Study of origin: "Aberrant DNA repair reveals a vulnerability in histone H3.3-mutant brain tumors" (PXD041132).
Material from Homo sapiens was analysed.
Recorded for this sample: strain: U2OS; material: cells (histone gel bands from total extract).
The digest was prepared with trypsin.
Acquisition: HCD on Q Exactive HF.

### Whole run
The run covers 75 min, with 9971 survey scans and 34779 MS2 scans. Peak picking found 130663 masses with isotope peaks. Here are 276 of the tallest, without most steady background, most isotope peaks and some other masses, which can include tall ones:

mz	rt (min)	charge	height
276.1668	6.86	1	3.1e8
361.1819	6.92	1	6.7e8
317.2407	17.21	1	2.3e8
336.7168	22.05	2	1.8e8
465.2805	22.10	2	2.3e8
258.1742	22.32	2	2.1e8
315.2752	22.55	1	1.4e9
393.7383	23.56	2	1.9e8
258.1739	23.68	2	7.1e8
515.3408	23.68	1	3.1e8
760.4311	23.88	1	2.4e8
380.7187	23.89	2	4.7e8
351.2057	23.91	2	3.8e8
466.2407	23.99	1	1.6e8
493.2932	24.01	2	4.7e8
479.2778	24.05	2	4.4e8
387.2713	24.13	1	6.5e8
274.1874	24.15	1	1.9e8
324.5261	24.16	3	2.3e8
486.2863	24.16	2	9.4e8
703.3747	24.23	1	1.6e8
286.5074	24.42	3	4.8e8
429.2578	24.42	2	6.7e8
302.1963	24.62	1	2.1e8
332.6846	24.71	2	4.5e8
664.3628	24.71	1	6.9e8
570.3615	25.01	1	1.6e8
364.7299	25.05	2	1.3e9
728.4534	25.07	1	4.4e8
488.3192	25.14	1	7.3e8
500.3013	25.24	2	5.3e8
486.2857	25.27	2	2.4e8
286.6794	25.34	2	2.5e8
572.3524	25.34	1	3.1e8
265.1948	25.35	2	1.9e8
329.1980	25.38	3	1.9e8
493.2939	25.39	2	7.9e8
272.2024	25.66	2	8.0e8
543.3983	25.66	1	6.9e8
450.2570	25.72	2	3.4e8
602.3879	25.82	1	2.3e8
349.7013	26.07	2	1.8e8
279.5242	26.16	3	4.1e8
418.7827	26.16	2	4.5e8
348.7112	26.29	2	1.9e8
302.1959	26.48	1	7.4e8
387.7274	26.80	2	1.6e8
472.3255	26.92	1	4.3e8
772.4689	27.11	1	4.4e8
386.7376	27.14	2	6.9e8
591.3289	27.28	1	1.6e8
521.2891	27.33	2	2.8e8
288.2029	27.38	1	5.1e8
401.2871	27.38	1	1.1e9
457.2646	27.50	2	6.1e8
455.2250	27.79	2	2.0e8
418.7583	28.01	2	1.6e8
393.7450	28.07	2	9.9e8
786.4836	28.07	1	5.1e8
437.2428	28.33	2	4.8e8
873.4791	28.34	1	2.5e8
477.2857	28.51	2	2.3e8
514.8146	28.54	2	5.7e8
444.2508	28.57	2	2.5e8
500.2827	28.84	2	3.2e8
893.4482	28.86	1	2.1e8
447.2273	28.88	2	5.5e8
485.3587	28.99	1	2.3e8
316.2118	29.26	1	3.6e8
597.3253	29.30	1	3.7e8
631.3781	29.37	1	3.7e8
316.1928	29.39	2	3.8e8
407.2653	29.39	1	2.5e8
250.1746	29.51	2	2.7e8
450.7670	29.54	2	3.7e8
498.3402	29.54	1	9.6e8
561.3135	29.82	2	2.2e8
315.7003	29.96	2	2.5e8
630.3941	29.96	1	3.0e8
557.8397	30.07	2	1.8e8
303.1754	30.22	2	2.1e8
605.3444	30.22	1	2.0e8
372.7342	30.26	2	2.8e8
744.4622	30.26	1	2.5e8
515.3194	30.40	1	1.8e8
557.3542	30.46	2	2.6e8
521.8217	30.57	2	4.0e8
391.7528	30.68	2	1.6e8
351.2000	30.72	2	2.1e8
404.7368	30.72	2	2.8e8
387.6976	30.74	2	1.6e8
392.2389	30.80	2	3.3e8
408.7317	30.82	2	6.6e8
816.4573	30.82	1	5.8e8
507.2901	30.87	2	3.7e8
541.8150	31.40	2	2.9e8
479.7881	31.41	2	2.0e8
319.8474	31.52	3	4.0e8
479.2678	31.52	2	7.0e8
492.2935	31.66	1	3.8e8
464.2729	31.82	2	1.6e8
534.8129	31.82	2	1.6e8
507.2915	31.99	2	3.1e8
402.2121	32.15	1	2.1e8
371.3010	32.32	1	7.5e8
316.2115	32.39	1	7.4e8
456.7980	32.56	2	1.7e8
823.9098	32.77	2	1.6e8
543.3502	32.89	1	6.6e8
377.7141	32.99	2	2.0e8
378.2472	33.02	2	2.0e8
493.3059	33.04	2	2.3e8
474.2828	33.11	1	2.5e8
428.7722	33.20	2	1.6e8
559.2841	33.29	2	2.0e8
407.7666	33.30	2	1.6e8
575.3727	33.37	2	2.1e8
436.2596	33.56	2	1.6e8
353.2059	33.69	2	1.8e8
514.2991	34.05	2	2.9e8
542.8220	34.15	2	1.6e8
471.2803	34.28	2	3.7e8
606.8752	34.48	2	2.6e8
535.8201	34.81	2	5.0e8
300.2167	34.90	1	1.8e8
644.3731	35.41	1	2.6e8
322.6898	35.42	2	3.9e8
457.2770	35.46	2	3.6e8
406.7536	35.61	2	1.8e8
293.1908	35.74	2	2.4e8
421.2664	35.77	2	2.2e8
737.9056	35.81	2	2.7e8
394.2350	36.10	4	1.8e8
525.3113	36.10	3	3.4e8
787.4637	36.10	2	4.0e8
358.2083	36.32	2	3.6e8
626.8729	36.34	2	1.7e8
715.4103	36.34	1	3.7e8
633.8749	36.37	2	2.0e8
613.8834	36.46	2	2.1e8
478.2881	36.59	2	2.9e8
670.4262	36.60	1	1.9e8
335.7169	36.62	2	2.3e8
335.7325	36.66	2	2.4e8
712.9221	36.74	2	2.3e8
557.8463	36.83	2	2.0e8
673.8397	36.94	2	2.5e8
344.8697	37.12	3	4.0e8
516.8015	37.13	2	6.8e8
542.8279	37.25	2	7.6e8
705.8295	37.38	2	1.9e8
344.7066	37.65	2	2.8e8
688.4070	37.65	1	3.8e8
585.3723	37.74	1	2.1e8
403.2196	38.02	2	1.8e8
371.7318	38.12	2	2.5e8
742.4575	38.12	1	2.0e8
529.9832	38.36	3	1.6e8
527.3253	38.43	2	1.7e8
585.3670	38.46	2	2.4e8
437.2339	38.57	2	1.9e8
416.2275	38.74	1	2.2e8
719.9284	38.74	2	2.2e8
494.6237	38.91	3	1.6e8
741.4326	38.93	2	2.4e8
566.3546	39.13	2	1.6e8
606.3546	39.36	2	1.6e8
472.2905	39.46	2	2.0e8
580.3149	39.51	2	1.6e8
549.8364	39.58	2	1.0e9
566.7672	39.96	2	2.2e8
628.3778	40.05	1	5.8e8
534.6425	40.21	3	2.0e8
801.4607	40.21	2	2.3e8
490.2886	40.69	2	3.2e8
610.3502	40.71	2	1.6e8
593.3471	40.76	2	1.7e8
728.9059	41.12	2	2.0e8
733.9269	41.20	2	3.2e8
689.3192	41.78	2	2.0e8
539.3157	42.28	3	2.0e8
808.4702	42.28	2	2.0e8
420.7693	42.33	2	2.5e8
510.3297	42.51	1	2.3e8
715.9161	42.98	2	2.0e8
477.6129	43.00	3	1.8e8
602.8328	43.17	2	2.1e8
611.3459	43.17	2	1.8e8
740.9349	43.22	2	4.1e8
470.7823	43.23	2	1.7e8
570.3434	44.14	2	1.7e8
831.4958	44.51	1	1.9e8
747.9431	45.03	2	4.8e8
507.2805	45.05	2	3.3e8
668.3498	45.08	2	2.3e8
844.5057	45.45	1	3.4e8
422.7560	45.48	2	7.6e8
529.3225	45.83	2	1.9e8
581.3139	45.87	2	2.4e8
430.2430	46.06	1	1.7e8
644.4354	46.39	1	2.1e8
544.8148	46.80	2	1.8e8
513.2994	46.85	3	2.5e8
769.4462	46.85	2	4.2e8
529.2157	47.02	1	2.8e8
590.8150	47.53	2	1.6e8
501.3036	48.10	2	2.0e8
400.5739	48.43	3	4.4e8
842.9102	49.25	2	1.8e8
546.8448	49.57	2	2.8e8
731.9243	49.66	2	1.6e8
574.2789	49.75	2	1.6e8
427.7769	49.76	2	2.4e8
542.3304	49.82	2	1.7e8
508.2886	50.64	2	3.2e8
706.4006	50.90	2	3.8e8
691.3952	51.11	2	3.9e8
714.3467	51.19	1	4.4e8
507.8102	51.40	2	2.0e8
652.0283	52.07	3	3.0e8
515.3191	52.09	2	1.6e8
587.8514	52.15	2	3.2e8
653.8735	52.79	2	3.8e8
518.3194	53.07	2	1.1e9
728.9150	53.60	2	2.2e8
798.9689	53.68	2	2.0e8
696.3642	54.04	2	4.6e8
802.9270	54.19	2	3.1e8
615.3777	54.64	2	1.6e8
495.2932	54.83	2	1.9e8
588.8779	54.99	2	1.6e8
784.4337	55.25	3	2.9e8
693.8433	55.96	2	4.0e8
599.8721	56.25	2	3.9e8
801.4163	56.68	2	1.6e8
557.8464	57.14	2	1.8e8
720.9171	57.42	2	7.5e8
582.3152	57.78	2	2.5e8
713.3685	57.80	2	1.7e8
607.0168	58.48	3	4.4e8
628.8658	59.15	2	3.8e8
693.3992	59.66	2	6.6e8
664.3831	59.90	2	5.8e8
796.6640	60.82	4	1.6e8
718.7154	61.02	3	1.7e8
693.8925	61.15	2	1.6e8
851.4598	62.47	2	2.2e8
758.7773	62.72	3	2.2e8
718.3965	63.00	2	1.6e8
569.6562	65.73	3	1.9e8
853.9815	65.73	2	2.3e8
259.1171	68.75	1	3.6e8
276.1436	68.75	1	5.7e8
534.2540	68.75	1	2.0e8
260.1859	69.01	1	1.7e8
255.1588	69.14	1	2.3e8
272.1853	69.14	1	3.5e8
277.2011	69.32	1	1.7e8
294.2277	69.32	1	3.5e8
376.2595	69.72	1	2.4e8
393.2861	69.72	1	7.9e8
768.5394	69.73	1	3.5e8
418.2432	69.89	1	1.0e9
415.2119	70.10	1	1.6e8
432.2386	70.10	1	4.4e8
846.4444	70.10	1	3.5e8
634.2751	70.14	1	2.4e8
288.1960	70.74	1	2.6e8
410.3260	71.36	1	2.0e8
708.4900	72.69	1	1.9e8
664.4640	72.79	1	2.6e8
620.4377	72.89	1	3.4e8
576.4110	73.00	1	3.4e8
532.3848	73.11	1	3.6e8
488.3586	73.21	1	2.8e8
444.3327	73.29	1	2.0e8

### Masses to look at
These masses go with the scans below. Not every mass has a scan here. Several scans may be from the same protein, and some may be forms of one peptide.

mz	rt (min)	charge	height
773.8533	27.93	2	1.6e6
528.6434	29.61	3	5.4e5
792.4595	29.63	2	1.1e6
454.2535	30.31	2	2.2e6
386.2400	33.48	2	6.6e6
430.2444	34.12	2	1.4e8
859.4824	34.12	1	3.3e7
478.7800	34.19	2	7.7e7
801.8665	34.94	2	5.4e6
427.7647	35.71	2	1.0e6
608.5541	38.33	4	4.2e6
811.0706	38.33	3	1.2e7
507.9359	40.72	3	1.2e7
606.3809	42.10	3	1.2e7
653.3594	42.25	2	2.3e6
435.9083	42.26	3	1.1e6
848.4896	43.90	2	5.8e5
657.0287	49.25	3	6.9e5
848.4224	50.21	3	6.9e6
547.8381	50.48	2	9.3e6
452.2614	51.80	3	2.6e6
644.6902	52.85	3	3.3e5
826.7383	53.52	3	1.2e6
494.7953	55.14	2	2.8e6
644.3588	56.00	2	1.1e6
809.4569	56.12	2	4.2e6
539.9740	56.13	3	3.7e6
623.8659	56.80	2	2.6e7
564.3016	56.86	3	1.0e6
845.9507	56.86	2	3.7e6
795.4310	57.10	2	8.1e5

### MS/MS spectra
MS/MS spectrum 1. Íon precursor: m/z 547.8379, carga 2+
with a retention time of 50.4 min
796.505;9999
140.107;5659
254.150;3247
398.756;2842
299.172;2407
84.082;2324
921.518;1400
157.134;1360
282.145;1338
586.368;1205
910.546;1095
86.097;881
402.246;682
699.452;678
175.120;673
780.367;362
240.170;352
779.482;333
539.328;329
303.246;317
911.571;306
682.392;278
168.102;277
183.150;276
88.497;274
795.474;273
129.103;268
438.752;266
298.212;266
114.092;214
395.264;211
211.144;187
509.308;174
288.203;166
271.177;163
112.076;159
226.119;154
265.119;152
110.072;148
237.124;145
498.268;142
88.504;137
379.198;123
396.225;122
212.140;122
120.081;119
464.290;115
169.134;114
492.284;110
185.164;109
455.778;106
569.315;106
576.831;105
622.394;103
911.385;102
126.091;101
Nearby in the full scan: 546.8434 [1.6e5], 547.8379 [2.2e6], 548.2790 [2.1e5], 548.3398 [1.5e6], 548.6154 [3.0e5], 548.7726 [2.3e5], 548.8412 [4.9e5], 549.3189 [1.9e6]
Putative peptide: K[Propionyl]NPLK[Propionyl]NLR, 0.80; or [Propionyl]-KNPLK[Propionyl]NLR, 0.05
Localization is not certain.
From: Large ribosomal subunit protein uL4 (RPL4, P36578)
Fragment assignments (first sequence): 175.120 -> y1, 288.203 -> y2, 402.246 -> y3, 586.368 -> y4, 699.452 -> y5, 796.505 -> y6, 398.756 -> y6++, 910.546 -> y7, 455.778 -> y7++, 299.172 -> b2, 396.225 -> b3, 509.308 -> b4, 779.482 -> y6-NH3, 282.145 -> b2-NH3, 379.198 -> b3-NH3, 492.284 -> b4-NH3, 157.134 -> a1, 271.177 -> a2, 539.328 -> precursor-NH3++, 183.150 -> internal PL-CO, 211.144 -> internal PL, 298.212 -> internal LK[Propionyl], 395.264 -> internal PLK[Propionyl], 622.394 -> internal PLK[Propionyl]NL, 86.097 -> immonium L/I

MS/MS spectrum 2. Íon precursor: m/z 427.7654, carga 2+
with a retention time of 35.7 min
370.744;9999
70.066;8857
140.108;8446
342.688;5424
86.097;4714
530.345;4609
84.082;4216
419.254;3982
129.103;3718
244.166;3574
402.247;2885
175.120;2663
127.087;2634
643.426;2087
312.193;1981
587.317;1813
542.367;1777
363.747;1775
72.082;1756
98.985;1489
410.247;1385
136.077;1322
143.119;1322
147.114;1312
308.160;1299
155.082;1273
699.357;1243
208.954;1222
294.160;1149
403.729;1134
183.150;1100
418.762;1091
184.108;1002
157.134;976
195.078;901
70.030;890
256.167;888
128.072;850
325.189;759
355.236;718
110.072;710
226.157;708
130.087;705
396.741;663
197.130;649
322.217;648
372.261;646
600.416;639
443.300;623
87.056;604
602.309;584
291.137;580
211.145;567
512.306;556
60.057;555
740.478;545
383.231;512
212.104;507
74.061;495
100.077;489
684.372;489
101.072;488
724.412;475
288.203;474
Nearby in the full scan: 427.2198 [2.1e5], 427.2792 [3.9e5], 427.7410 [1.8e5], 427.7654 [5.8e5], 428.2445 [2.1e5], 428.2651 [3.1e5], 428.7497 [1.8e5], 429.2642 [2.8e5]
Putative peptide: NPLKNLR, 0.99
From: Large ribosomal subunit protein uL4 (RPL4, P36578) (or a close relative)
Fragment assignments: 175.120 -> y1, 288.203 -> y2, 402.247 -> y3, 530.345 -> y4, 643.426 -> y5, 322.217 -> y5++, 740.478 -> y6, 370.744 -> y6++, 212.104 -> b2, 325.189 -> b3, 195.078 -> b2-NH3, 308.160 -> b3-NH3, 87.056 -> a1, 184.108 -> a2, 418.762 -> precursor-H2O++, 419.254 -> precursor-NH3++, 183.150 -> internal PL-CO, 211.145 -> internal PL, 70.066 -> immonium P, 84.082 -> immonium K-NH3, 86.097 -> immonium L/I

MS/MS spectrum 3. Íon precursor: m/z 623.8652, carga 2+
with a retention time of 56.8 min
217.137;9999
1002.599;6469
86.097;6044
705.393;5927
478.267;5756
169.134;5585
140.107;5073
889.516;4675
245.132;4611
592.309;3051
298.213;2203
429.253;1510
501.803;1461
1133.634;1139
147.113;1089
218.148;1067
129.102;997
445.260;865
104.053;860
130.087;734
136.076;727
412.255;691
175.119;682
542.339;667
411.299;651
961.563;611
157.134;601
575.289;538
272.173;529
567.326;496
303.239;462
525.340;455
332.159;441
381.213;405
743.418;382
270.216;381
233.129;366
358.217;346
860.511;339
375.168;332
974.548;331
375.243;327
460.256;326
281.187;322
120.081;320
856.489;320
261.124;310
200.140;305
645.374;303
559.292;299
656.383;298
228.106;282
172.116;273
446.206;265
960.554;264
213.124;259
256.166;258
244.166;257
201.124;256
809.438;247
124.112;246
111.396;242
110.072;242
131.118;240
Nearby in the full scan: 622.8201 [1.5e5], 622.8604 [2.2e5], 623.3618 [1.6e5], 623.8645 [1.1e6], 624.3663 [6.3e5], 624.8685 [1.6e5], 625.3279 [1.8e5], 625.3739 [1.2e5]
Putative peptide: IMLK[Propionyl]LNPYAK, 0.90
From: Large ribosomal subunit protein uL4 (RPL4, P36578)
Fragment assignments: 147.113 -> y1, 218.148 -> y2, 381.213 -> y3, 478.267 -> y4, 592.309 -> y5, 705.393 -> y6, 889.516 -> y7, 445.260 -> y7++, 1002.599 -> y8, 501.803 -> y8++, 1133.634 -> y9, 567.326 -> y9++, 245.132 -> b2, 358.217 -> b3, 542.339 -> b4, 129.102 -> y1-H2O, 130.087 -> y1-NH3, 200.140 -> y2-H2O, 201.124 -> y2-NH3, 460.256 -> y4-H2O, 575.289 -> y5-NH3, 217.137 -> a2, 233.129 -> internal PY-CO, 261.124 -> internal PY, 270.216 -> internal LK[Propionyl]-CO, 298.213 -> internal LK[Propionyl], 332.159 -> internal PYA, 375.168 -> internal NPY, 411.299 -> internal LK[Propionyl]L, 412.255 -> internal K[Propionyl]LN, 429.253 -> internal MLK[Propionyl], 446.206 -> internal NPYA, 525.340 -> internal LK[Propionyl]LN, 86.097 -> immonium L/I, 104.053 -> immonium M, 136.076 -> immonium Y

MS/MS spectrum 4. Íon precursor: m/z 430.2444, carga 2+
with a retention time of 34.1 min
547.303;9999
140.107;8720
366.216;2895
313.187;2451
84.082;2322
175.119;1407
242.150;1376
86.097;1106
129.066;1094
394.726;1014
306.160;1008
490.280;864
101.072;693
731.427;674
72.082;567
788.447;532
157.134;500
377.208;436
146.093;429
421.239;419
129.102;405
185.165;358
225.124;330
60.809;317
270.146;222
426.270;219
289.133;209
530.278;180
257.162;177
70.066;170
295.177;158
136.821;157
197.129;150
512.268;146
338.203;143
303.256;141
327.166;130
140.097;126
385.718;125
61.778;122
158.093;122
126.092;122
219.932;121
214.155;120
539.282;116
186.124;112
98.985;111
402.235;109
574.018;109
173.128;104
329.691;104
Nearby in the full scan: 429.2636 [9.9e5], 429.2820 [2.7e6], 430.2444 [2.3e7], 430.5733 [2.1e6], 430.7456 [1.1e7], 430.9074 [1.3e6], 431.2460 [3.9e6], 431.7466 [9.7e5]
Putative peptide: AGK[Propionyl]GK[Propionyl]MR, 0.90
From: Large ribosomal subunit protein uL4 (RPL4, P36578)
Fragment assignments: 175.119 -> y1, 306.160 -> y2, 490.280 -> y3, 547.303 -> y4, 731.427 -> y5, 366.216 -> y5++, 788.447 -> y6, 394.726 -> y6++, 129.066 -> b2, 313.187 -> b3, 158.093 -> y1-NH3, 289.133 -> y2-NH3, 530.278 -> y4-NH3, 295.177 -> b3-H2O, 101.072 -> a2, 421.239 -> precursor-H2O++, 214.155 -> internal GK[Propionyl]-CO, 242.150 -> internal GK[Propionyl], 426.270 -> internal K[Propionyl]GK[Propionyl]

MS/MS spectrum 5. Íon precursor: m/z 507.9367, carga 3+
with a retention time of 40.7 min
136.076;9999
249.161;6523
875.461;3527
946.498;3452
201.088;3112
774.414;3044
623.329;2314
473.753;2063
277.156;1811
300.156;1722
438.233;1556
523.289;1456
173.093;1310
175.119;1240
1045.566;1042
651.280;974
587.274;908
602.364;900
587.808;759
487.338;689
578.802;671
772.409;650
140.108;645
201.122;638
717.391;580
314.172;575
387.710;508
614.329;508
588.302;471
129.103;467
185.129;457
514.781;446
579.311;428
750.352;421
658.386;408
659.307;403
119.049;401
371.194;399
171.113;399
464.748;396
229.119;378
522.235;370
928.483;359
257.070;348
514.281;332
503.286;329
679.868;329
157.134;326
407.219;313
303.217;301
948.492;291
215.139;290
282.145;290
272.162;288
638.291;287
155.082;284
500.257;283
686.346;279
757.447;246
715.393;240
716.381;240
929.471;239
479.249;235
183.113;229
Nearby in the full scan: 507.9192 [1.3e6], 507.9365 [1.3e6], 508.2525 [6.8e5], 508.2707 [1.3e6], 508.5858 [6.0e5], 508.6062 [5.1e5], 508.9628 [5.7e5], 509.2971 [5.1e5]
Putative peptide: YLAEVATGDDK[Propionyl]KR, 0.80; or YLAEVATGDDKK[Propionyl]R, 0.10
Localization is not certain.
From: 14-3-3 protein sigma (SFN, P31947)
Fragment assignments (first sequence): 175.119 -> y1, 303.217 -> y2, 487.338 -> y3, 602.364 -> y4, 717.391 -> y5, 774.414 -> y6, 387.710 -> y6++, 875.461 -> y7, 438.233 -> y7++, 946.498 -> y8, 473.753 -> y8++, 1045.566 -> y9, 523.289 -> y9++, 587.808 -> y10++, 623.329 -> y11++, 679.868 -> y12++, 277.156 -> b2, 928.483 -> y8-H2O, 929.471 -> y8-NH3, 464.748 -> y8-H2O++, 514.281 -> y9-H2O++, 578.802 -> y10-H2O++, 249.161 -> a2, 155.082 -> internal AT-H2O, 157.134 -> internal LA-CO, 171.113 -> internal VA, 173.093 -> internal AT, 185.129 -> internal LA, 201.088 -> internal AE, 229.119 -> internal EV, 272.162 -> internal VAT, 300.156 -> internal DK[Propionyl], 314.172 -> internal LAE, 371.194 -> internal AEVA, 136.076 -> immonium Y

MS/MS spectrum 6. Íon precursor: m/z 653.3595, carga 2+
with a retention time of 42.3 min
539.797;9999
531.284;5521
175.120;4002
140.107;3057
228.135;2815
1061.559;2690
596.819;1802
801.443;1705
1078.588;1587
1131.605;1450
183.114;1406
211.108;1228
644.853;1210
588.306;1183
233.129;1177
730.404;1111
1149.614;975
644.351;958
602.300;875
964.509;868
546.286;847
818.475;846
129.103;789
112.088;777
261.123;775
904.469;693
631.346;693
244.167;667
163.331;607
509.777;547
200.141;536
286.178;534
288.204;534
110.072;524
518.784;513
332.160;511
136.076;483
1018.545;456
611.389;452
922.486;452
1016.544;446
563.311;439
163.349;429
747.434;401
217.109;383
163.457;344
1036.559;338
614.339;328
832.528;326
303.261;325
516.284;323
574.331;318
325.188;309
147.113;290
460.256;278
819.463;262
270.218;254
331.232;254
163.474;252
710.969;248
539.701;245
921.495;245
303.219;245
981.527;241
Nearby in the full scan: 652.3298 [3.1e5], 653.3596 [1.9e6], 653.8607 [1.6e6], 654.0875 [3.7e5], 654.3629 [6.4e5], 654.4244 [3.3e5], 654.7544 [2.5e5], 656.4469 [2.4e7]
Putative peptide: LNPYAK[Propionyl]TMRR, 0.90
From: Large ribosomal subunit protein uL4 (RPL4, P36578)
Fragment assignments: 175.120 -> y1, 563.311 -> y4, 747.434 -> y5, 818.475 -> y6, 981.527 -> y7, 1078.588 -> y8, 539.797 -> y8++, 596.819 -> y9++, 228.135 -> b2, 325.188 -> b3, 1131.605 -> b9, 546.286 -> y4-NH3, 730.404 -> y5-NH3, 801.443 -> y6-NH3, 964.509 -> y7-NH3, 1061.559 -> y8-NH3, 531.284 -> y8-NH3++, 588.306 -> y9-NH3++, 211.108 -> b2-NH3, 200.141 -> a2, 644.351 -> precursor-H2O++, 644.853 -> precursor-NH3++, 233.129 -> internal PY-CO, 261.123 -> internal PY, 286.178 -> internal K[Propionyl]T, 332.160 -> internal PYA, 516.284 -> internal PYAK[Propionyl], 112.088 -> immonium R-NH3, 136.076 -> immonium Y

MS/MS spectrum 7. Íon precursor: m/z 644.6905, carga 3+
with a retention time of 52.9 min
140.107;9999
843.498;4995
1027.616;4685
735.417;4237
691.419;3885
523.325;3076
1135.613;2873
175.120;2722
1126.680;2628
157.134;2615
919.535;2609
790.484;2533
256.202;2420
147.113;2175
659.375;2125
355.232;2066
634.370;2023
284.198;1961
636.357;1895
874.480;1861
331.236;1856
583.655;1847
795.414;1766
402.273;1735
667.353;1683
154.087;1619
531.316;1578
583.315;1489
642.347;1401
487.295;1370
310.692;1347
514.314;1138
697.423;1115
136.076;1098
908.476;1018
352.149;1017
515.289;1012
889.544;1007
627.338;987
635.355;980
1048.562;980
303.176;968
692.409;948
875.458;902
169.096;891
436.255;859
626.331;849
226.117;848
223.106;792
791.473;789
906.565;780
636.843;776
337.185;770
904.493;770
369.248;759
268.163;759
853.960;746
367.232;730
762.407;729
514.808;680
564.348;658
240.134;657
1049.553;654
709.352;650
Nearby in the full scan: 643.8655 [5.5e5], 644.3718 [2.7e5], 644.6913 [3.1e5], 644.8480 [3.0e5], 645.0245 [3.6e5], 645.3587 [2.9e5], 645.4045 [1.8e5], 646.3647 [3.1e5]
Putative peptide: ALPQSK[Propionyl]ETLLQSYNKR, 0.35
From: Mediator of RNA polymerase II transcription subunit 22 (MED22, Q15528), if the peptide is right
Fragment assignments: 175.120 -> y1, 667.353 -> y5, 795.414 -> y6, 874.480 -> y14++, 583.315 -> y14+++, 157.134 -> a2, 136.076 -> immonium Y, 583.655 -> y14+++ isotope

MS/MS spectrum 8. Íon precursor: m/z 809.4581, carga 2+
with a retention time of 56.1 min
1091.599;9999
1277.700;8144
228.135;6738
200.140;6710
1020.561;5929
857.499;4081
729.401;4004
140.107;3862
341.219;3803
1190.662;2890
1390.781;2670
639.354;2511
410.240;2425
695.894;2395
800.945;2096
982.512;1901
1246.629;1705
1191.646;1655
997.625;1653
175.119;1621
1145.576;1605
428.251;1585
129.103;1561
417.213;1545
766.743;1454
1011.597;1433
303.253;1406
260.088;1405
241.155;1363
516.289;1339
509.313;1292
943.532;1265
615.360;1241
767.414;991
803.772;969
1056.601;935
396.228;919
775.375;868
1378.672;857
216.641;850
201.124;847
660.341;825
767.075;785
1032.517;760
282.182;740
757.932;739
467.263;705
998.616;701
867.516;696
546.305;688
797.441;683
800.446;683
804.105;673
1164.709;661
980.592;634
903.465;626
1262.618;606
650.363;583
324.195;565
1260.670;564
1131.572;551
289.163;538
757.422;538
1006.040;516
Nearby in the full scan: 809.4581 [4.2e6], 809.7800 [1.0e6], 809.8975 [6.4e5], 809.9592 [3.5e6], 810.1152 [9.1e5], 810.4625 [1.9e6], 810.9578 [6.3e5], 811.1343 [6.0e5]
Putative peptide: NLLSVAYKNVVGGQR, 0.99
From: 14-3-3 protein sigma (SFN, P31947)
Fragment assignments: 175.119 -> y1, 516.289 -> y5, 615.360 -> y6, 729.401 -> y7, 857.499 -> y8, 1020.561 -> y9, 1091.599 -> y10, 546.305 -> y10++, 1190.662 -> y11, 1277.700 -> y12, 639.354 -> y12++, 1390.781 -> y13, 695.894 -> y13++, 228.135 -> b2, 341.219 -> b3, 428.251 -> b4, 1260.670 -> y12-NH3, 324.195 -> b3-NH3, 410.240 -> b4-H2O, 509.313 -> b5-H2O, 200.140 -> a2, 800.446 -> precursor-H2O++, 800.945 -> precursor-NH3++, 201.124 -> internal LS

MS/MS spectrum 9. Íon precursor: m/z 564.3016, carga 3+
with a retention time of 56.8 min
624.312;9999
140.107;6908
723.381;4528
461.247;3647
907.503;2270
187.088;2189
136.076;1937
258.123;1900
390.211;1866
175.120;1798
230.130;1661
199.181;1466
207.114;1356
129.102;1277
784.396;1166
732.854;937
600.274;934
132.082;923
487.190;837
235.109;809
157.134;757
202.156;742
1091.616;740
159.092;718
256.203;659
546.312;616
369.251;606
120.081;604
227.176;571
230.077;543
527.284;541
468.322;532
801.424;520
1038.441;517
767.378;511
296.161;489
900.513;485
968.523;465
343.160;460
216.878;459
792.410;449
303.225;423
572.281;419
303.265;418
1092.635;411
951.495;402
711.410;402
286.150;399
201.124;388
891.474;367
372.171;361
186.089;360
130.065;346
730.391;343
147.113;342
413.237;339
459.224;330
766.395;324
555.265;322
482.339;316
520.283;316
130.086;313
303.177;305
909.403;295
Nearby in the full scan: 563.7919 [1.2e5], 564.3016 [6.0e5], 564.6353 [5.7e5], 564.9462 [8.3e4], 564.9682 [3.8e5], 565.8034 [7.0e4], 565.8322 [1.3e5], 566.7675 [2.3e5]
Putative peptide: AWNDIK[Propionyl]K[Propionyl]VYASQR, 0.90
From: Large ribosomal subunit protein uL4 (RPL4, P36578)
Fragment assignments: 175.120 -> y1, 303.177 -> y2, 390.211 -> y3, 461.247 -> y4, 624.312 -> y5, 723.381 -> y6, 907.503 -> y7, 1091.616 -> y8, 546.312 -> y8++, 258.123 -> b2, 372.171 -> b3, 487.190 -> b4, 600.274 -> b5, 784.396 -> b6, 968.523 -> b7, 286.150 -> y2-NH3, 801.424 -> y12-H2O++, 766.395 -> b6-H2O, 767.378 -> b6-NH3, 951.495 -> b7-NH3, 230.130 -> a2, 572.281 -> a5, 207.114 -> internal YA-CO, 230.077 -> internal ND, 235.109 -> internal YA, 343.160 -> internal NDI, 369.251 -> internal K[Propionyl]K[Propionyl], 413.237 -> internal DIK[Propionyl], 468.322 -> internal K[Propionyl]K[Propionyl]V, 527.284 -> internal NDIK[Propionyl], 136.076 -> immonium Y, 159.092 -> immonium W

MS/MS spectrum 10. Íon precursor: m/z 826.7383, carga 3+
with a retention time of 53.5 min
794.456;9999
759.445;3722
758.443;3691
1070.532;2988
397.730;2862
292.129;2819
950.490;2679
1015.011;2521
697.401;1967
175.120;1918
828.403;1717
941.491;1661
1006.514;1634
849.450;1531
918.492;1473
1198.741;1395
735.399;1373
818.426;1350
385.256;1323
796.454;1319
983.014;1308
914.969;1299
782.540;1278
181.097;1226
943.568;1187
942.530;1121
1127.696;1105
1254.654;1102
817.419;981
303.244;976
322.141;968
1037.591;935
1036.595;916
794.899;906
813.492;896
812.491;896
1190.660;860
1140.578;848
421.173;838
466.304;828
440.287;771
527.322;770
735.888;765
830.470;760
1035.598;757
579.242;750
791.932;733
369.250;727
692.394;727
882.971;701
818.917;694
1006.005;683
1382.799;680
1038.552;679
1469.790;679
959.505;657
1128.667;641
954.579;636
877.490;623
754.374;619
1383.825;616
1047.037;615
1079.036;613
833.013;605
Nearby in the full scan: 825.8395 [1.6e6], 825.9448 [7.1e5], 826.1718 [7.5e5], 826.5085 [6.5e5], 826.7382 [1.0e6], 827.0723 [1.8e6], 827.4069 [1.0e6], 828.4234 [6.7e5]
Putative peptide: SAYQEAMDISKK[Propionyl]EM[Oxidation]PPTNPIR, 0.85
From: 14-3-3 protein sigma (SFN, P31947)
Fragment assignments: 175.120 -> y1, 385.256 -> y3, 697.401 -> y6, 794.456 -> y7, 397.730 -> y7++, 941.491 -> y8, 1070.532 -> y9, 1254.654 -> y10, 1469.790 -> y12, 735.399 -> y12++, 791.932 -> y13++, 849.450 -> y14++, 914.969 -> y15++, 950.490 -> y16++, 1015.011 -> y17++, 1079.036 -> y18++, 322.141 -> b3, 579.242 -> b5, 877.490 -> y8-CH4SO, 1190.660 -> y10-CH4SO, 882.971 -> y15-CH4SO++, 918.492 -> y16-CH4SO++, 983.014 -> y17-CH4SO++, 1006.005 -> y17-H2O++, 1047.037 -> y18-CH4SO++, 292.129 -> internal YQ, 421.173 -> internal YQE

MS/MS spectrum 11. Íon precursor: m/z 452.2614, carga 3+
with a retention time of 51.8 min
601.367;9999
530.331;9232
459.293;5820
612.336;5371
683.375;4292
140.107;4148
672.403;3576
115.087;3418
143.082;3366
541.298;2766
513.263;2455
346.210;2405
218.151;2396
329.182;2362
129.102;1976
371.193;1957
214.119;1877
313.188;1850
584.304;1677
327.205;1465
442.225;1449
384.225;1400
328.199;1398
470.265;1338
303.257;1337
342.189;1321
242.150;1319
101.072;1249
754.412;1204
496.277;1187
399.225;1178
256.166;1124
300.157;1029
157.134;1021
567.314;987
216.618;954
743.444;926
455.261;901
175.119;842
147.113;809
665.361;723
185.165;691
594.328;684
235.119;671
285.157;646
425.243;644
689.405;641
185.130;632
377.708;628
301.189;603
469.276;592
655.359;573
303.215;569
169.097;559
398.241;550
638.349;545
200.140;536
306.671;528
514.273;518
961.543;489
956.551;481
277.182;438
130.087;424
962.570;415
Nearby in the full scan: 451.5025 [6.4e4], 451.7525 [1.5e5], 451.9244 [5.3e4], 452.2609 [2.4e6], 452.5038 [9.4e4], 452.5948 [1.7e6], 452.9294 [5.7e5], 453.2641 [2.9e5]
Putative peptide: no confident match

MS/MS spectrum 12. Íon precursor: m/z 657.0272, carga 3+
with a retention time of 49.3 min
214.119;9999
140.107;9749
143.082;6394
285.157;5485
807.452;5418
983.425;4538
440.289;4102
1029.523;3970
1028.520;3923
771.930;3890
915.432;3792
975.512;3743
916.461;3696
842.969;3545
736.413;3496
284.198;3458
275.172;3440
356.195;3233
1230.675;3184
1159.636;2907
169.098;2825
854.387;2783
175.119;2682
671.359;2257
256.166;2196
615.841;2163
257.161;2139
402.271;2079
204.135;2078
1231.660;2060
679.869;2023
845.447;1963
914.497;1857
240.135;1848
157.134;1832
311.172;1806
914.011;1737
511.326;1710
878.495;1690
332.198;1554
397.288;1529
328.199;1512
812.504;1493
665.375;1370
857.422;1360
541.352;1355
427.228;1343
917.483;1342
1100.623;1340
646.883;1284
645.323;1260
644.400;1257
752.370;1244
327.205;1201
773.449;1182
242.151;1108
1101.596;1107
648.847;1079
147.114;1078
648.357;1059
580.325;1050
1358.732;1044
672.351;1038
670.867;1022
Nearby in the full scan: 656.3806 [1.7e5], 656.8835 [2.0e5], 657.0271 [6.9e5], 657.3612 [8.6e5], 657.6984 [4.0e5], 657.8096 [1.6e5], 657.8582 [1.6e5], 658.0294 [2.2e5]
Putative peptide: AAAAAAALQAK[Propionyl]SDEKAAVAGK, 0.90
From: Large ribosomal subunit protein uL4 (RPL4, P36578)
Fragment assignments: 147.114 -> y1, 204.135 -> y2, 275.172 -> y3, 773.449 -> y8, 975.512 -> y10, 1159.636 -> y11, 580.325 -> y11++, 1230.675 -> y12, 615.841 -> y12++, 1358.732 -> y13, 679.869 -> y13++, 736.413 -> y14++, 771.930 -> y15++, 807.452 -> y16++, 842.969 -> y17++, 878.495 -> y18++, 914.011 -> y19++, 143.082 -> b2, 214.119 -> b3, 285.157 -> b4, 356.195 -> b5, 427.228 -> b6, 257.161 -> y3-H2O, 670.867 -> y13-H2O++, 671.359 -> y13-NH3++, 328.199 -> a5, 242.151 -> internal LQ, 256.166 -> internal AK[Propionyl], 327.205 -> internal AAAL

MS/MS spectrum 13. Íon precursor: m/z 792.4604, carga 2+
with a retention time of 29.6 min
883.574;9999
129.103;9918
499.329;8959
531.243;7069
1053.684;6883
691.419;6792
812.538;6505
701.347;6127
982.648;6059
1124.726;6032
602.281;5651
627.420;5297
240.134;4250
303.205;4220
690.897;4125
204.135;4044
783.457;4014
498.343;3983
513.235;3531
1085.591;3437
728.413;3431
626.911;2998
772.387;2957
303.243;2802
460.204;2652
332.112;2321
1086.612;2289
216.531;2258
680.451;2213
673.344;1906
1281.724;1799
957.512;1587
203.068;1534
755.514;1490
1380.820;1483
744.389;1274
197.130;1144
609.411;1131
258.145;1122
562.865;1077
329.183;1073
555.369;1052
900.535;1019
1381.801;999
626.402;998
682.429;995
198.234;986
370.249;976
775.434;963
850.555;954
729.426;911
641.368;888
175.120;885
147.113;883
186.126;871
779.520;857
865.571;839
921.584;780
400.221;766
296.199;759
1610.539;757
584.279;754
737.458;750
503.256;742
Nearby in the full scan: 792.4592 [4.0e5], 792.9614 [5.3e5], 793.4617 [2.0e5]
Putative peptide: SDEKAAVAGKKPVVGK, 0.99
From: Large ribosomal subunit protein uL4 (RPL4, P36578)
Fragment assignments: 147.113 -> y1, 204.135 -> y2, 303.205 -> y3, 499.329 -> y5, 627.420 -> y6, 755.514 -> y7, 812.538 -> y8, 883.574 -> y9, 982.648 -> y10, 1053.684 -> y11, 1124.726 -> y12, 562.865 -> y12++, 626.911 -> y13++, 691.419 -> y14++, 203.068 -> b2, 332.112 -> b3, 460.204 -> b4, 531.243 -> b5, 602.281 -> b6, 701.347 -> b7, 772.387 -> b8, 957.512 -> b10, 1085.591 -> b11, 1281.724 -> b13, 641.368 -> b13++, 690.897 -> b14++, 129.103 -> y1-H2O, 186.126 -> y2-H2O, 682.429 -> y14-H2O++, 513.235 -> b5-H2O, 744.389 -> a8, 783.457 -> precursor-H2O++, 197.130 -> internal PV, 240.134 -> internal EK-H2O, 258.145 -> internal EK, 296.199 -> internal PVV, 329.183 -> internal EKA, 370.249 -> internal KAAV, 400.221 -> internal EKAA

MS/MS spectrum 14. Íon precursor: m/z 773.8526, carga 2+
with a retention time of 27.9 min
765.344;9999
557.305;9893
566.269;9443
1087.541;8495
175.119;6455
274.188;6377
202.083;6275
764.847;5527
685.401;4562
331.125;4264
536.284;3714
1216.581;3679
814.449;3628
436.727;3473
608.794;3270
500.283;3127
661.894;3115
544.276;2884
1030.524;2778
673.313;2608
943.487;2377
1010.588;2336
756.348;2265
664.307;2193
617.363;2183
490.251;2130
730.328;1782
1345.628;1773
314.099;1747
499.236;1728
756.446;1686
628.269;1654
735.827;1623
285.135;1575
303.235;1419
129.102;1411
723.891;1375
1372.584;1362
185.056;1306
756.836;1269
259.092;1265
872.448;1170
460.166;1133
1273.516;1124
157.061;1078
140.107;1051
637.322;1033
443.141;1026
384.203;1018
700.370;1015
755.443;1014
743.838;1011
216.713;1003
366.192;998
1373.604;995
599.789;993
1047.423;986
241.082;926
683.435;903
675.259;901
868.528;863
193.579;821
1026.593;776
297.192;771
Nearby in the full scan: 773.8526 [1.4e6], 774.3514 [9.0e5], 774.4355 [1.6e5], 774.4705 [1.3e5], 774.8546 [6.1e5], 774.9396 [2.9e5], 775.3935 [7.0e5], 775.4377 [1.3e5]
Putative peptide: SNEEGSEEKGPEVR, 0.99
From: 14-3-3 protein sigma (SFN, P31947)
Fragment assignments: 175.119 -> y1, 274.188 -> y2, 500.283 -> y4, 557.305 -> y5, 685.401 -> y6, 814.449 -> y7, 943.487 -> y8, 1030.524 -> y9, 1087.541 -> y10, 544.276 -> y10++, 1216.581 -> y11, 608.794 -> y11++, 1345.628 -> y12, 673.313 -> y12++, 730.328 -> y13++, 202.083 -> b2, 331.125 -> b3, 460.166 -> b4, 1047.423 -> b10, 1273.516 -> b12, 1372.584 -> b13, 599.789 -> y11-H2O++, 664.307 -> y12-H2O++, 185.056 -> b2-NH3, 314.099 -> b3-NH3, 443.141 -> b4-NH3, 764.847 -> precursor-H2O++, 765.344 -> precursor-NH3++, 241.082 -> internal EE-H2O, 259.092 -> internal EE

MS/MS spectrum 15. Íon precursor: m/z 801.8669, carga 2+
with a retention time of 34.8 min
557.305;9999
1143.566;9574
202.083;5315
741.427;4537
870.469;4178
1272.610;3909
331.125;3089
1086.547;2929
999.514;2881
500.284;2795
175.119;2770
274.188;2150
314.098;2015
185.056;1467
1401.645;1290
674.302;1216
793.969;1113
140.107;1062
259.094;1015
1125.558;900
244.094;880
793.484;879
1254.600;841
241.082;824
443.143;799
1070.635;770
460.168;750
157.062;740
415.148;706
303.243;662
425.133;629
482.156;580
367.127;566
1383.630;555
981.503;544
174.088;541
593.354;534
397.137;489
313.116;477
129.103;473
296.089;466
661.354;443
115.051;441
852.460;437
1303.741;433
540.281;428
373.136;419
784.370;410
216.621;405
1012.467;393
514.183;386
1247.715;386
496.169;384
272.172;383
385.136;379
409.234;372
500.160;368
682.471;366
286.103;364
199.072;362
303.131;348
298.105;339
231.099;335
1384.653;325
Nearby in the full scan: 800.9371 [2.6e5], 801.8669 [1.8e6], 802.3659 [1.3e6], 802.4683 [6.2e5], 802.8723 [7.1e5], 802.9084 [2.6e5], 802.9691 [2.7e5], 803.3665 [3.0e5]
Compared with scan 14, this peptide measures about 56.03 Da heavier. Recurring here: scan 14's b2, b3, b4, y1, y2, y4 and y5. Shifted by that mass: that scan's y6 to 741.427, y7 to 870.469, y8 to 999.514, y9 to 1086.547, y10 to 1143.566.
Putative peptide: SNEEGSEEK[Propionyl]GPEVR, 0.90
From: 14-3-3 protein sigma (SFN, P31947)
Fragment assignments: 175.119 -> y1, 274.188 -> y2, 500.284 -> y4, 557.305 -> y5, 741.427 -> y6, 870.469 -> y7, 999.514 -> y8, 1086.547 -> y9, 1143.566 -> y10, 1272.610 -> y11, 1401.645 -> y12, 202.083 -> b2, 331.125 -> b3, 460.168 -> b4, 540.281 -> y5-NH3, 852.460 -> y7-H2O, 981.503 -> y8-H2O, 1125.558 -> y10-H2O, 1254.600 -> y11-H2O, 1383.630 -> y12-H2O, 185.056 -> b2-NH3, 313.116 -> b3-H2O, 314.098 -> b3-NH3, 443.143 -> b4-NH3, 500.160 -> b5-NH3, 174.088 -> a2, 303.131 -> a3, 231.099 -> internal EE-CO, 241.082 -> internal EE-H2O, 244.094 -> internal NE, 259.094 -> internal EE, 373.136 -> internal NEE

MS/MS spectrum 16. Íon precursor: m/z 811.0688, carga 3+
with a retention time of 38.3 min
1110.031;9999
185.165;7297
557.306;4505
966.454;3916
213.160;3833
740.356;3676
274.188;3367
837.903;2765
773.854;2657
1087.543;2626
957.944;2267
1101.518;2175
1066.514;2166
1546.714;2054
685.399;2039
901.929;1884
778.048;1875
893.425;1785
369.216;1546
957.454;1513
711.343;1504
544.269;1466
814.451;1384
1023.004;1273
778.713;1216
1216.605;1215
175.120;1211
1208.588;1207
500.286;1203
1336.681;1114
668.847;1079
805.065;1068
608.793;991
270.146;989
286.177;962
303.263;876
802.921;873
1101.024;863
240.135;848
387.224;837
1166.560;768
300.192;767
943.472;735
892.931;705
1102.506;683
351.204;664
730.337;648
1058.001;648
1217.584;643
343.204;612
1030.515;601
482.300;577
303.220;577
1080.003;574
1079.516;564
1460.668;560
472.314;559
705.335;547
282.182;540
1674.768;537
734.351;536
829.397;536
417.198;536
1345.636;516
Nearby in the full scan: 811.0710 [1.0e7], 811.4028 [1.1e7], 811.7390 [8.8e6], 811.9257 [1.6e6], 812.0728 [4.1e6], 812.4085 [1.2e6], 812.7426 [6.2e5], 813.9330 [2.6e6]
Against scan 14, this peptide measures about 884.49 Da heavier. Recurring here: scan 14's y7, y8, y9, y10, y10++, y11++, y12 and y13++.
Putative peptide: VLSSIEQKSNEEGSEEKGPEVR, 0.99
From: 14-3-3 protein sigma (SFN, P31947)
Fragment assignments: 175.120 -> y1, 274.188 -> y2, 500.286 -> y4, 557.306 -> y5, 685.399 -> y6, 343.204 -> y6++, 814.451 -> y7, 943.472 -> y8, 1030.515 -> y9, 1087.543 -> y10, 544.269 -> y10++, 608.793 -> y11++, 1345.636 -> y12, 730.337 -> y13++, 1546.714 -> y14, 773.854 -> y14++, 1674.768 -> y15, 837.903 -> y15++, 901.929 -> y16++, 1023.004 -> y18++, 1066.514 -> y19++, 711.343 -> y19+++, 1110.031 -> y20++, 740.356 -> y20+++, 1166.560 -> y21++, 778.048 -> y21+++, 213.160 -> b2, 300.192 -> b3, 387.224 -> b4, 966.454 -> b18++, 1079.516 -> b20++, 270.146 -> y5-H2O++, 829.397 -> y15-NH3++, 892.931 -> y16-H2O++, 893.425 -> y16-NH3++, 1058.001 -> y19-NH3++, 1101.024 -> y20-H2O++, 1101.518 -> y20-NH3++, 282.182 -> b3-H2O, 369.216 -> b4-H2O, 482.300 -> b5-H2O, 957.454 -> b18-H2O++, 957.944 -> b18-NH3++, 185.165 -> a2, 805.065 -> precursor-H2O+++, 417.198 -> internal SSIE

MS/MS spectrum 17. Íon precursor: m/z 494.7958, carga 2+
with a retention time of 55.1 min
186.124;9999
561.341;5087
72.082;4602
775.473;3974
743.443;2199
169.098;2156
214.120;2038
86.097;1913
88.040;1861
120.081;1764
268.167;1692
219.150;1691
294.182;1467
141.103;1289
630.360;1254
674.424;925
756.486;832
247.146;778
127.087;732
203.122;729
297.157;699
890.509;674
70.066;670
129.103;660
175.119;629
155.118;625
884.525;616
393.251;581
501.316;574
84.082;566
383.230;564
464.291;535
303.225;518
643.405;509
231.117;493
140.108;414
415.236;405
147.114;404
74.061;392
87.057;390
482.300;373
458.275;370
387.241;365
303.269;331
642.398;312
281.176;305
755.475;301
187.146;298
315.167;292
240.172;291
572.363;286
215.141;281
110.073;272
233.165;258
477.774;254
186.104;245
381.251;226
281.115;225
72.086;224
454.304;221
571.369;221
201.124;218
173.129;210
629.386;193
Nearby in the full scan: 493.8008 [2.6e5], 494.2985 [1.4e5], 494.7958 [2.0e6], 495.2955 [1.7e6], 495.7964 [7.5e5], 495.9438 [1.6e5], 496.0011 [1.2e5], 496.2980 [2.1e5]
Putative peptide: NVTLPAVFK, 0.99
From: Large ribosomal subunit protein uL4 (RPL4, P36578)
Fragment assignments: 147.114 -> y1, 294.182 -> y2, 393.251 -> y3, 464.291 -> y4, 561.341 -> y5, 281.176 -> y5++, 674.424 -> y6, 775.473 -> y7, 214.120 -> b2, 315.167 -> b3, 129.103 -> y1-H2O, 297.157 -> b3-H2O, 87.057 -> a1, 186.124 -> a2, 141.103 -> internal PA-CO, 169.098 -> internal PA, 173.129 -> internal VT-CO, 187.146 -> internal TL-CO, 201.124 -> internal VT, 215.141 -> internal TL, 268.167 -> internal PAV, 381.251 -> internal LPAV, 383.230 -> internal TLPA, 415.236 -> internal PAVF, 70.066 -> immonium P, 72.082 -> immonium V, 74.061 -> immonium T, 84.082 -> immonium K-NH3, 86.097 -> immonium L/I, 120.081 -> immonium F
Likely also present: VFLENVIR, 2+, precursor 495.29. Ions: 175.119 -> y1, 247.146 -> b2, 501.316 -> y4, 630.360 -> y5, 743.443 -> y6, 890.509 -> y7

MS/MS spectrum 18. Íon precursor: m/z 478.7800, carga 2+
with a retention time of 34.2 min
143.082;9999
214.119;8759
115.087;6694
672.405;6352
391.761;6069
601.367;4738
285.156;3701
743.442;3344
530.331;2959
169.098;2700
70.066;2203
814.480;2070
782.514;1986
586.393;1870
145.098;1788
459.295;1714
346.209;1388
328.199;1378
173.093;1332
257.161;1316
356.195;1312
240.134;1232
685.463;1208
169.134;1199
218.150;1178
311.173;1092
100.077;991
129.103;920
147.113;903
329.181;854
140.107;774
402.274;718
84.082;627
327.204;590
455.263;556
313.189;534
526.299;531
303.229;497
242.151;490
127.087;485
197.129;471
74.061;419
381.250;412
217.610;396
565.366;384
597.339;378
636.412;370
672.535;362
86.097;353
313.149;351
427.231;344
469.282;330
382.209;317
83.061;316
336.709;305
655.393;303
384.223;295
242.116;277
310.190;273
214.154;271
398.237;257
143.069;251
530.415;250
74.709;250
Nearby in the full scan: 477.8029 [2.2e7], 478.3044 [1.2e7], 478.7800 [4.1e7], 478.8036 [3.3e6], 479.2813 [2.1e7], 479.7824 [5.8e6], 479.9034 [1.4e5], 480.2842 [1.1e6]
Against scan 12, this peptide measures about 1012.51 Da lighter. Shared peaks include that scan's b2, b3, b4, b5, b6 and y1. Shifted by that mass, divided by the ion's charge: that scan's y13 to 346.209 (y3 here), y17++ to 336.709 (y7++ here).
Putative peptide: AAAAAAALQAK, 0.99
From: Large ribosomal subunit protein uL4 (RPL4, P36578)
Fragment assignments: 147.113 -> y1, 218.150 -> y2, 346.209 -> y3, 459.295 -> y4, 530.331 -> y5, 601.367 -> y6, 672.405 -> y7, 336.709 -> y7++, 743.442 -> y8, 814.480 -> y9, 143.082 -> b2, 214.119 -> b3, 285.156 -> b4, 356.195 -> b5, 427.231 -> b6, 129.103 -> y1-H2O, 328.199 -> y3-H2O, 329.181 -> y3-NH3, 115.087 -> a2, 257.161 -> a4, 214.154 -> internal LQ-CO, 242.151 -> internal LQ, 313.189 -> internal ALQ, 327.204 -> internal AAAL, 384.223 -> internal AALQ, 84.082 -> immonium K-NH3, 86.097 -> immonium L/I

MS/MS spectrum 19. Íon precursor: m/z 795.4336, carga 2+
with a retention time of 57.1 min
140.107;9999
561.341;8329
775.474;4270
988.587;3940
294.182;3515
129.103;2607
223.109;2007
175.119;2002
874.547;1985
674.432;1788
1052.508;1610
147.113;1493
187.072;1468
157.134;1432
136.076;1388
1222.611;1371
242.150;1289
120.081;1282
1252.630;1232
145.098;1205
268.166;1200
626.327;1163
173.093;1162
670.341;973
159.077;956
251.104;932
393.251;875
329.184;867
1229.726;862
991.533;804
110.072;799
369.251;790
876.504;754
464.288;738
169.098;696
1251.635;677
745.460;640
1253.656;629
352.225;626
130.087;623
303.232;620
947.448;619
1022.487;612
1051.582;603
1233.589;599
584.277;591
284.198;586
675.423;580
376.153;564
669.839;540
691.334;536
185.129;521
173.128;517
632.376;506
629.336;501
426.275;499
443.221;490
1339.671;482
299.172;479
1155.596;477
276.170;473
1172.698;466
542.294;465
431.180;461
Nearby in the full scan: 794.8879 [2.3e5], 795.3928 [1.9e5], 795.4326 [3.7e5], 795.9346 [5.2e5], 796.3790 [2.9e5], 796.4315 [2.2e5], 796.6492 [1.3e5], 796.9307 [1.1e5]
Relative to scan 17, the neutral mass is about 601.28 Da heavier. Recurring here: that scan's y1, y2, y3, y4, y5, y6 and y7.
Putative peptide: GESSGK[Propionyl]NVTLPAVFK, 0.90
From: Large ribosomal subunit protein uL4 (RPL4, P36578)
Fragment assignments: 147.113 -> y1, 294.182 -> y2, 393.251 -> y3, 464.288 -> y4, 561.341 -> y5, 674.432 -> y6, 775.474 -> y7, 874.547 -> y8, 988.587 -> y9, 1172.698 -> y10, 1229.726 -> y11, 187.072 -> b2, 129.103 -> y1-H2O, 130.087 -> y1-NH3, 276.170 -> y2-H2O, 159.077 -> a2, 268.166 -> internal PAV, 329.184 -> internal SGK[Propionyl], 120.081 -> immonium F

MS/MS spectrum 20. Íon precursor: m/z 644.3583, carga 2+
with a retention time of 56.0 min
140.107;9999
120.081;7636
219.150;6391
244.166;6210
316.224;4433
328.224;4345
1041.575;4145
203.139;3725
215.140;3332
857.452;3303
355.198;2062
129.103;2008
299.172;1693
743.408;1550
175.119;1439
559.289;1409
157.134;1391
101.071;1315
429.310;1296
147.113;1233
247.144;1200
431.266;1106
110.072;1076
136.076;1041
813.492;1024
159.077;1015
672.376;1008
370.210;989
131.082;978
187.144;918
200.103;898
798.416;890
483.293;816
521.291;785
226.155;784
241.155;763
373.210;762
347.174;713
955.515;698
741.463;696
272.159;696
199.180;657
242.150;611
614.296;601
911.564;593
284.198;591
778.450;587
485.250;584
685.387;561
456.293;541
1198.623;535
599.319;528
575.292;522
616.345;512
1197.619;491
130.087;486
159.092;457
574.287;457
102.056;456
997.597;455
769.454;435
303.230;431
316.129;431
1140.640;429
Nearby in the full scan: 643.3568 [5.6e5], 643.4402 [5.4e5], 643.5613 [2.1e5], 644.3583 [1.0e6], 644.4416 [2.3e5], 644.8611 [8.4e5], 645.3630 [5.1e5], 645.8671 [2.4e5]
Putative peptide: FVK[Propionyl]NALWEPK, 0.90
From: Nuclear nucleic acid-binding protein C1D (C1D, Q13901)
Fragment assignments: 147.113 -> y1, 244.166 -> y2, 373.210 -> y3, 559.289 -> y4, 672.376 -> y5, 743.408 -> y6, 857.452 -> y7, 1041.575 -> y8, 521.291 -> y8++, 1140.640 -> y9, 247.144 -> b2, 431.266 -> b3, 616.345 -> b5, 129.103 -> y1-H2O, 130.087 -> y1-NH3, 226.155 -> y2-H2O, 355.198 -> y3-H2O, 599.319 -> b5-NH3, 219.150 -> a2, 284.198 -> internal VK[Propionyl], 299.172 -> internal K[Propionyl]N, 316.129 -> internal WE, 370.210 -> internal K[Propionyl]NA, 483.293 -> internal K[Propionyl]NAL, 485.250 -> internal NALW, 102.056 -> immonium E, 120.081 -> immonium F, 159.092 -> immonium W

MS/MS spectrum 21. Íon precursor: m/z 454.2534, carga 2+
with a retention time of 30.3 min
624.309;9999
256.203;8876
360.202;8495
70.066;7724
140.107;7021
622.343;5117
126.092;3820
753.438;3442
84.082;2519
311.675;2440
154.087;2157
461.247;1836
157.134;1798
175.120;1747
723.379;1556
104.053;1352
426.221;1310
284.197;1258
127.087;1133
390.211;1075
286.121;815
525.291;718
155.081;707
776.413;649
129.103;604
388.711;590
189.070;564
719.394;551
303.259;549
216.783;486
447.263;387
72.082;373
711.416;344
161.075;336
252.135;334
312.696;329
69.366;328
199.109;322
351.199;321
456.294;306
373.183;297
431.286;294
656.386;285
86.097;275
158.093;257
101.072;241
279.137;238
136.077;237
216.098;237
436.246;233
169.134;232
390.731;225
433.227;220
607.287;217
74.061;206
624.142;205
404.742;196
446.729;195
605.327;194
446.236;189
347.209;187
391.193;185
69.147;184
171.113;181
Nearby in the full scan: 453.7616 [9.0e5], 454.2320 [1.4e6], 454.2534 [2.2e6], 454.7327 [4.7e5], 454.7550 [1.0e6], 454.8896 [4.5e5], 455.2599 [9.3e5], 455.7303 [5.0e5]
Relative to scan 9, the neutral mass is about 783.39 Da lighter. Recurring here: that scan's y1, y3, y4, y5 and y6.
Putative peptide: K[Propionyl]VYASQR, 0.90
From: Large ribosomal subunit protein uL4 (RPL4, P36578)
Fragment assignments: 175.120 -> y1, 390.211 -> y3, 461.247 -> y4, 624.309 -> y5, 723.379 -> y6, 284.197 -> b2, 447.263 -> b3, 605.327 -> b5, 158.093 -> y1-NH3, 373.183 -> y3-NH3, 607.287 -> y5-NH3, 157.134 -> a1, 256.203 -> a2, 72.082 -> immonium V, 101.072 -> immonium Q, 136.077 -> immonium Y

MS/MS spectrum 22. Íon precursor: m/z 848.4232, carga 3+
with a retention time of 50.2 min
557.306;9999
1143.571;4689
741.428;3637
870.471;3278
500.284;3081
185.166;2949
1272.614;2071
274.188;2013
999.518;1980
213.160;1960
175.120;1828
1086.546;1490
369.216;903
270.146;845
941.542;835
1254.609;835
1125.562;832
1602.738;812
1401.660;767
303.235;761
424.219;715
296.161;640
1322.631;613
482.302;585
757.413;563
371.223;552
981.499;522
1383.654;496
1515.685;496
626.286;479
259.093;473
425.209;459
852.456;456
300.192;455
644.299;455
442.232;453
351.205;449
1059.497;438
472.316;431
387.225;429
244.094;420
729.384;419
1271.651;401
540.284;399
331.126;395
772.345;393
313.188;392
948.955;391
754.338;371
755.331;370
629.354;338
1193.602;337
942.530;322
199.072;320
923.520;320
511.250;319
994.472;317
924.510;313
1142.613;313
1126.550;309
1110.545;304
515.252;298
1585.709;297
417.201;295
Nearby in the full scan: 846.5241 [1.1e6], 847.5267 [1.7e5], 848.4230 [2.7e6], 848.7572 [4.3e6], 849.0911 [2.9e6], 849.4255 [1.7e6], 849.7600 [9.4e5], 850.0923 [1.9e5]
Against scan 16, this peptide measures about 112.06 Da heavier. Shared peaks include scan 16's b2, b3, b4, y1, y2, y4 and y5.
Putative peptide: VLSSIEQK[Propionyl]SNEEGSEEK[Propionyl]GPEVR, 0.90
From: 14-3-3 protein sigma (SFN, P31947)
Fragment assignments: 175.120 -> y1, 274.188 -> y2, 500.284 -> y4, 557.306 -> y5, 741.428 -> y6, 870.471 -> y7, 999.518 -> y8, 1086.546 -> y9, 1143.571 -> y10, 1272.614 -> y11, 1401.660 -> y12, 1515.685 -> y13, 1602.738 -> y14, 213.160 -> b2, 300.192 -> b3, 387.225 -> b4, 629.354 -> b6, 757.413 -> b7, 941.542 -> b8, 1142.613 -> b10, 1271.651 -> b11, 540.284 -> y5-NH3, 852.456 -> y7-H2O, 981.499 -> y8-H2O, 1126.550 -> y10-NH3, 1585.709 -> y14-NH3, 948.955 -> y16-H2O++, 369.216 -> b4-H2O, 482.302 -> b5-H2O, 923.520 -> b8-H2O, 924.510 -> b8-NH3, 185.166 -> a2, 244.094 -> internal NE, 259.093 -> internal EE, 313.188 -> internal QK[Propionyl], 331.126 -> internal SNE, 417.201 -> internal SSIE, 424.219 -> internal EQK[Propionyl]-H2O, 442.232 -> internal EQK[Propionyl], 515.252 -> internal K[Propionyl]SNE

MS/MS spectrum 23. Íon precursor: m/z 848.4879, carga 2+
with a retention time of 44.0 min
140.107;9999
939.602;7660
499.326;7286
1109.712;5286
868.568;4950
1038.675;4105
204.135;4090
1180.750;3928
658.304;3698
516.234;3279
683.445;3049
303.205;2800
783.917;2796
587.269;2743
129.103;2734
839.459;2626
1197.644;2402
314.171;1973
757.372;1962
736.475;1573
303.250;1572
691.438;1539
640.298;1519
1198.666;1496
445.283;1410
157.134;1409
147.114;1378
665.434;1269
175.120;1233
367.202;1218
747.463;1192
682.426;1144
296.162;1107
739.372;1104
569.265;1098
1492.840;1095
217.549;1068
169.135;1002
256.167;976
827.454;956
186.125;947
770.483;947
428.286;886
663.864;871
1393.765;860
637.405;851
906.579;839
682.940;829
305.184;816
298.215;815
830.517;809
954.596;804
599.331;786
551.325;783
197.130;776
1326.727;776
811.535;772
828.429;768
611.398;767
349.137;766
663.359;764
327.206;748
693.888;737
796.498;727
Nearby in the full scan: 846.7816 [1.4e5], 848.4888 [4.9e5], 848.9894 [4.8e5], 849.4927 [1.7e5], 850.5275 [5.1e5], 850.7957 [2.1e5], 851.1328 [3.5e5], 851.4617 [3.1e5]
Compared with scan 13, the neutral mass is about 112.05 Da heavier. Recurring here: scan 13's y1, y2, y3 and y5. Shifted by that mass, divided by the ion's charge: scan 13's b11 to 1197.644, b13 to 1393.765, y13++ to 682.940, y14++ to 747.463.
Putative peptide: SDEK[Propionyl]AAVAGKK[Propionyl]PVVGK, 0.90
From: Large ribosomal subunit protein uL4 (RPL4, P36578)
Fragment assignments: 147.114 -> y1, 204.135 -> y2, 303.205 -> y3, 499.326 -> y5, 683.445 -> y6, 811.535 -> y7, 868.568 -> y8, 939.602 -> y9, 1038.675 -> y10, 1109.712 -> y11, 1180.750 -> y12, 682.940 -> y13++, 747.463 -> y14++, 516.234 -> b4, 587.269 -> b5, 658.304 -> b6, 757.372 -> b7, 1197.644 -> b11, 599.331 -> b11++, 1393.765 -> b13, 1492.840 -> b14, 129.103 -> y1-H2O, 186.125 -> y2-H2O, 569.265 -> b5-H2O, 640.298 -> b6-H2O, 739.372 -> b7-H2O, 169.135 -> internal PV-CO, 197.130 -> internal PV, 256.167 -> internal K[Propionyl]A, 296.162 -> internal EK[Propionyl]-H2O, 314.171 -> internal EK[Propionyl], 327.206 -> internal K[Propionyl]AA

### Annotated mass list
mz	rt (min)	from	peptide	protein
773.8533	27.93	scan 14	SNEEGSEEKGPEVR	SFN
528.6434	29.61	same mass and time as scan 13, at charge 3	SDEKAAVAGKKPVVGK	RPL4
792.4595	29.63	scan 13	SDEKAAVAGKKPVVGK	RPL4
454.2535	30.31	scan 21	K[Propionyl]VYASQR	RPL4
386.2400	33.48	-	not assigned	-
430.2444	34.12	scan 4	AGK[Propionyl]GK[Propionyl]MR	RPL4
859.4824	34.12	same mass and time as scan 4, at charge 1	AGK[Propionyl]GK[Propionyl]MR	RPL4
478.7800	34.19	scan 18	AAAAAAALQAK	RPL4
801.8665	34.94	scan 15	SNEEGSEEK[Propionyl]GPEVR	SFN
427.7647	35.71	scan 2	NPLKNLR	RPL4 (or a close relative)
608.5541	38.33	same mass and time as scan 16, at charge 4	VLSSIEQKSNEEGSEEKGPEVR	SFN
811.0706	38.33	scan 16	VLSSIEQKSNEEGSEEKGPEVR	SFN
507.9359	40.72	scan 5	YLAEVATGDDK[Propionyl]KR (site uncertain)	SFN
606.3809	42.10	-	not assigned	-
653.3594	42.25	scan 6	LNPYAK[Propionyl]TMRR	RPL4
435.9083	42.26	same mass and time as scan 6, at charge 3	LNPYAK[Propionyl]TMRR	RPL4
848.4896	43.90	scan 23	SDEK[Propionyl]AAVAGKK[Propionyl]PVVGK	RPL4
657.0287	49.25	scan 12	AAAAAAALQAK[Propionyl]SDEKAAVAGK	RPL4
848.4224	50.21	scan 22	VLSSIEQK[Propionyl]SNEEGSEEK[Propionyl]GPEVR	SFN
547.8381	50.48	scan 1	K[Propionyl]NPLK[Propionyl]NLR (site uncertain)	RPL4
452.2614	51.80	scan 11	not assigned	-
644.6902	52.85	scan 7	ALPQSK[Propionyl]ETLLQSYNKR (only a guess)	MED22, if the peptide is right
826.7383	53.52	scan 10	SAYQEAMDISKK[Propionyl]EM[Oxidation]PPTNPIR	SFN
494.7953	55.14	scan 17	NVTLPAVFK	RPL4
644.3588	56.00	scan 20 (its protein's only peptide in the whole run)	FVK[Propionyl]NALWEPK	C1D (rests on one peptide)
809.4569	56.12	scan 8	NLLSVAYKNVVGGQR	SFN
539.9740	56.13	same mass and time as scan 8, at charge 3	NLLSVAYKNVVGGQR	SFN
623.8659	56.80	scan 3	IMLK[Propionyl]LNPYAK	RPL4
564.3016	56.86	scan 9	AWNDIK[Propionyl]K[Propionyl]VYASQR	RPL4
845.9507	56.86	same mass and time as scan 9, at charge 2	AWNDIK[Propionyl]K[Propionyl]VYASQR	RPL4
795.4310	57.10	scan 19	GESSGK[Propionyl]NVTLPAVFK	RPL4

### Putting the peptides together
- Scans 1, 2, 3, 4, 6, 9, 12, 13, 17, 18, 19, 21 and 23: 12 peptides of Large ribosomal subunit protein uL4 (RPL4, P36578). These scans cover residues 15-29, 176-188, 191-197, 316-337 and 354-380 of its 427 residues. 1 of the peptides could also come from a close relative.
- Scans 5, 8, 10, 14, 15, 16 and 22: 5 peptides of 14-3-3 protein sigma (SFN, P31947). These scans cover residues 42-56, 61-82, 130-142 and 149-169 of its 248 residues.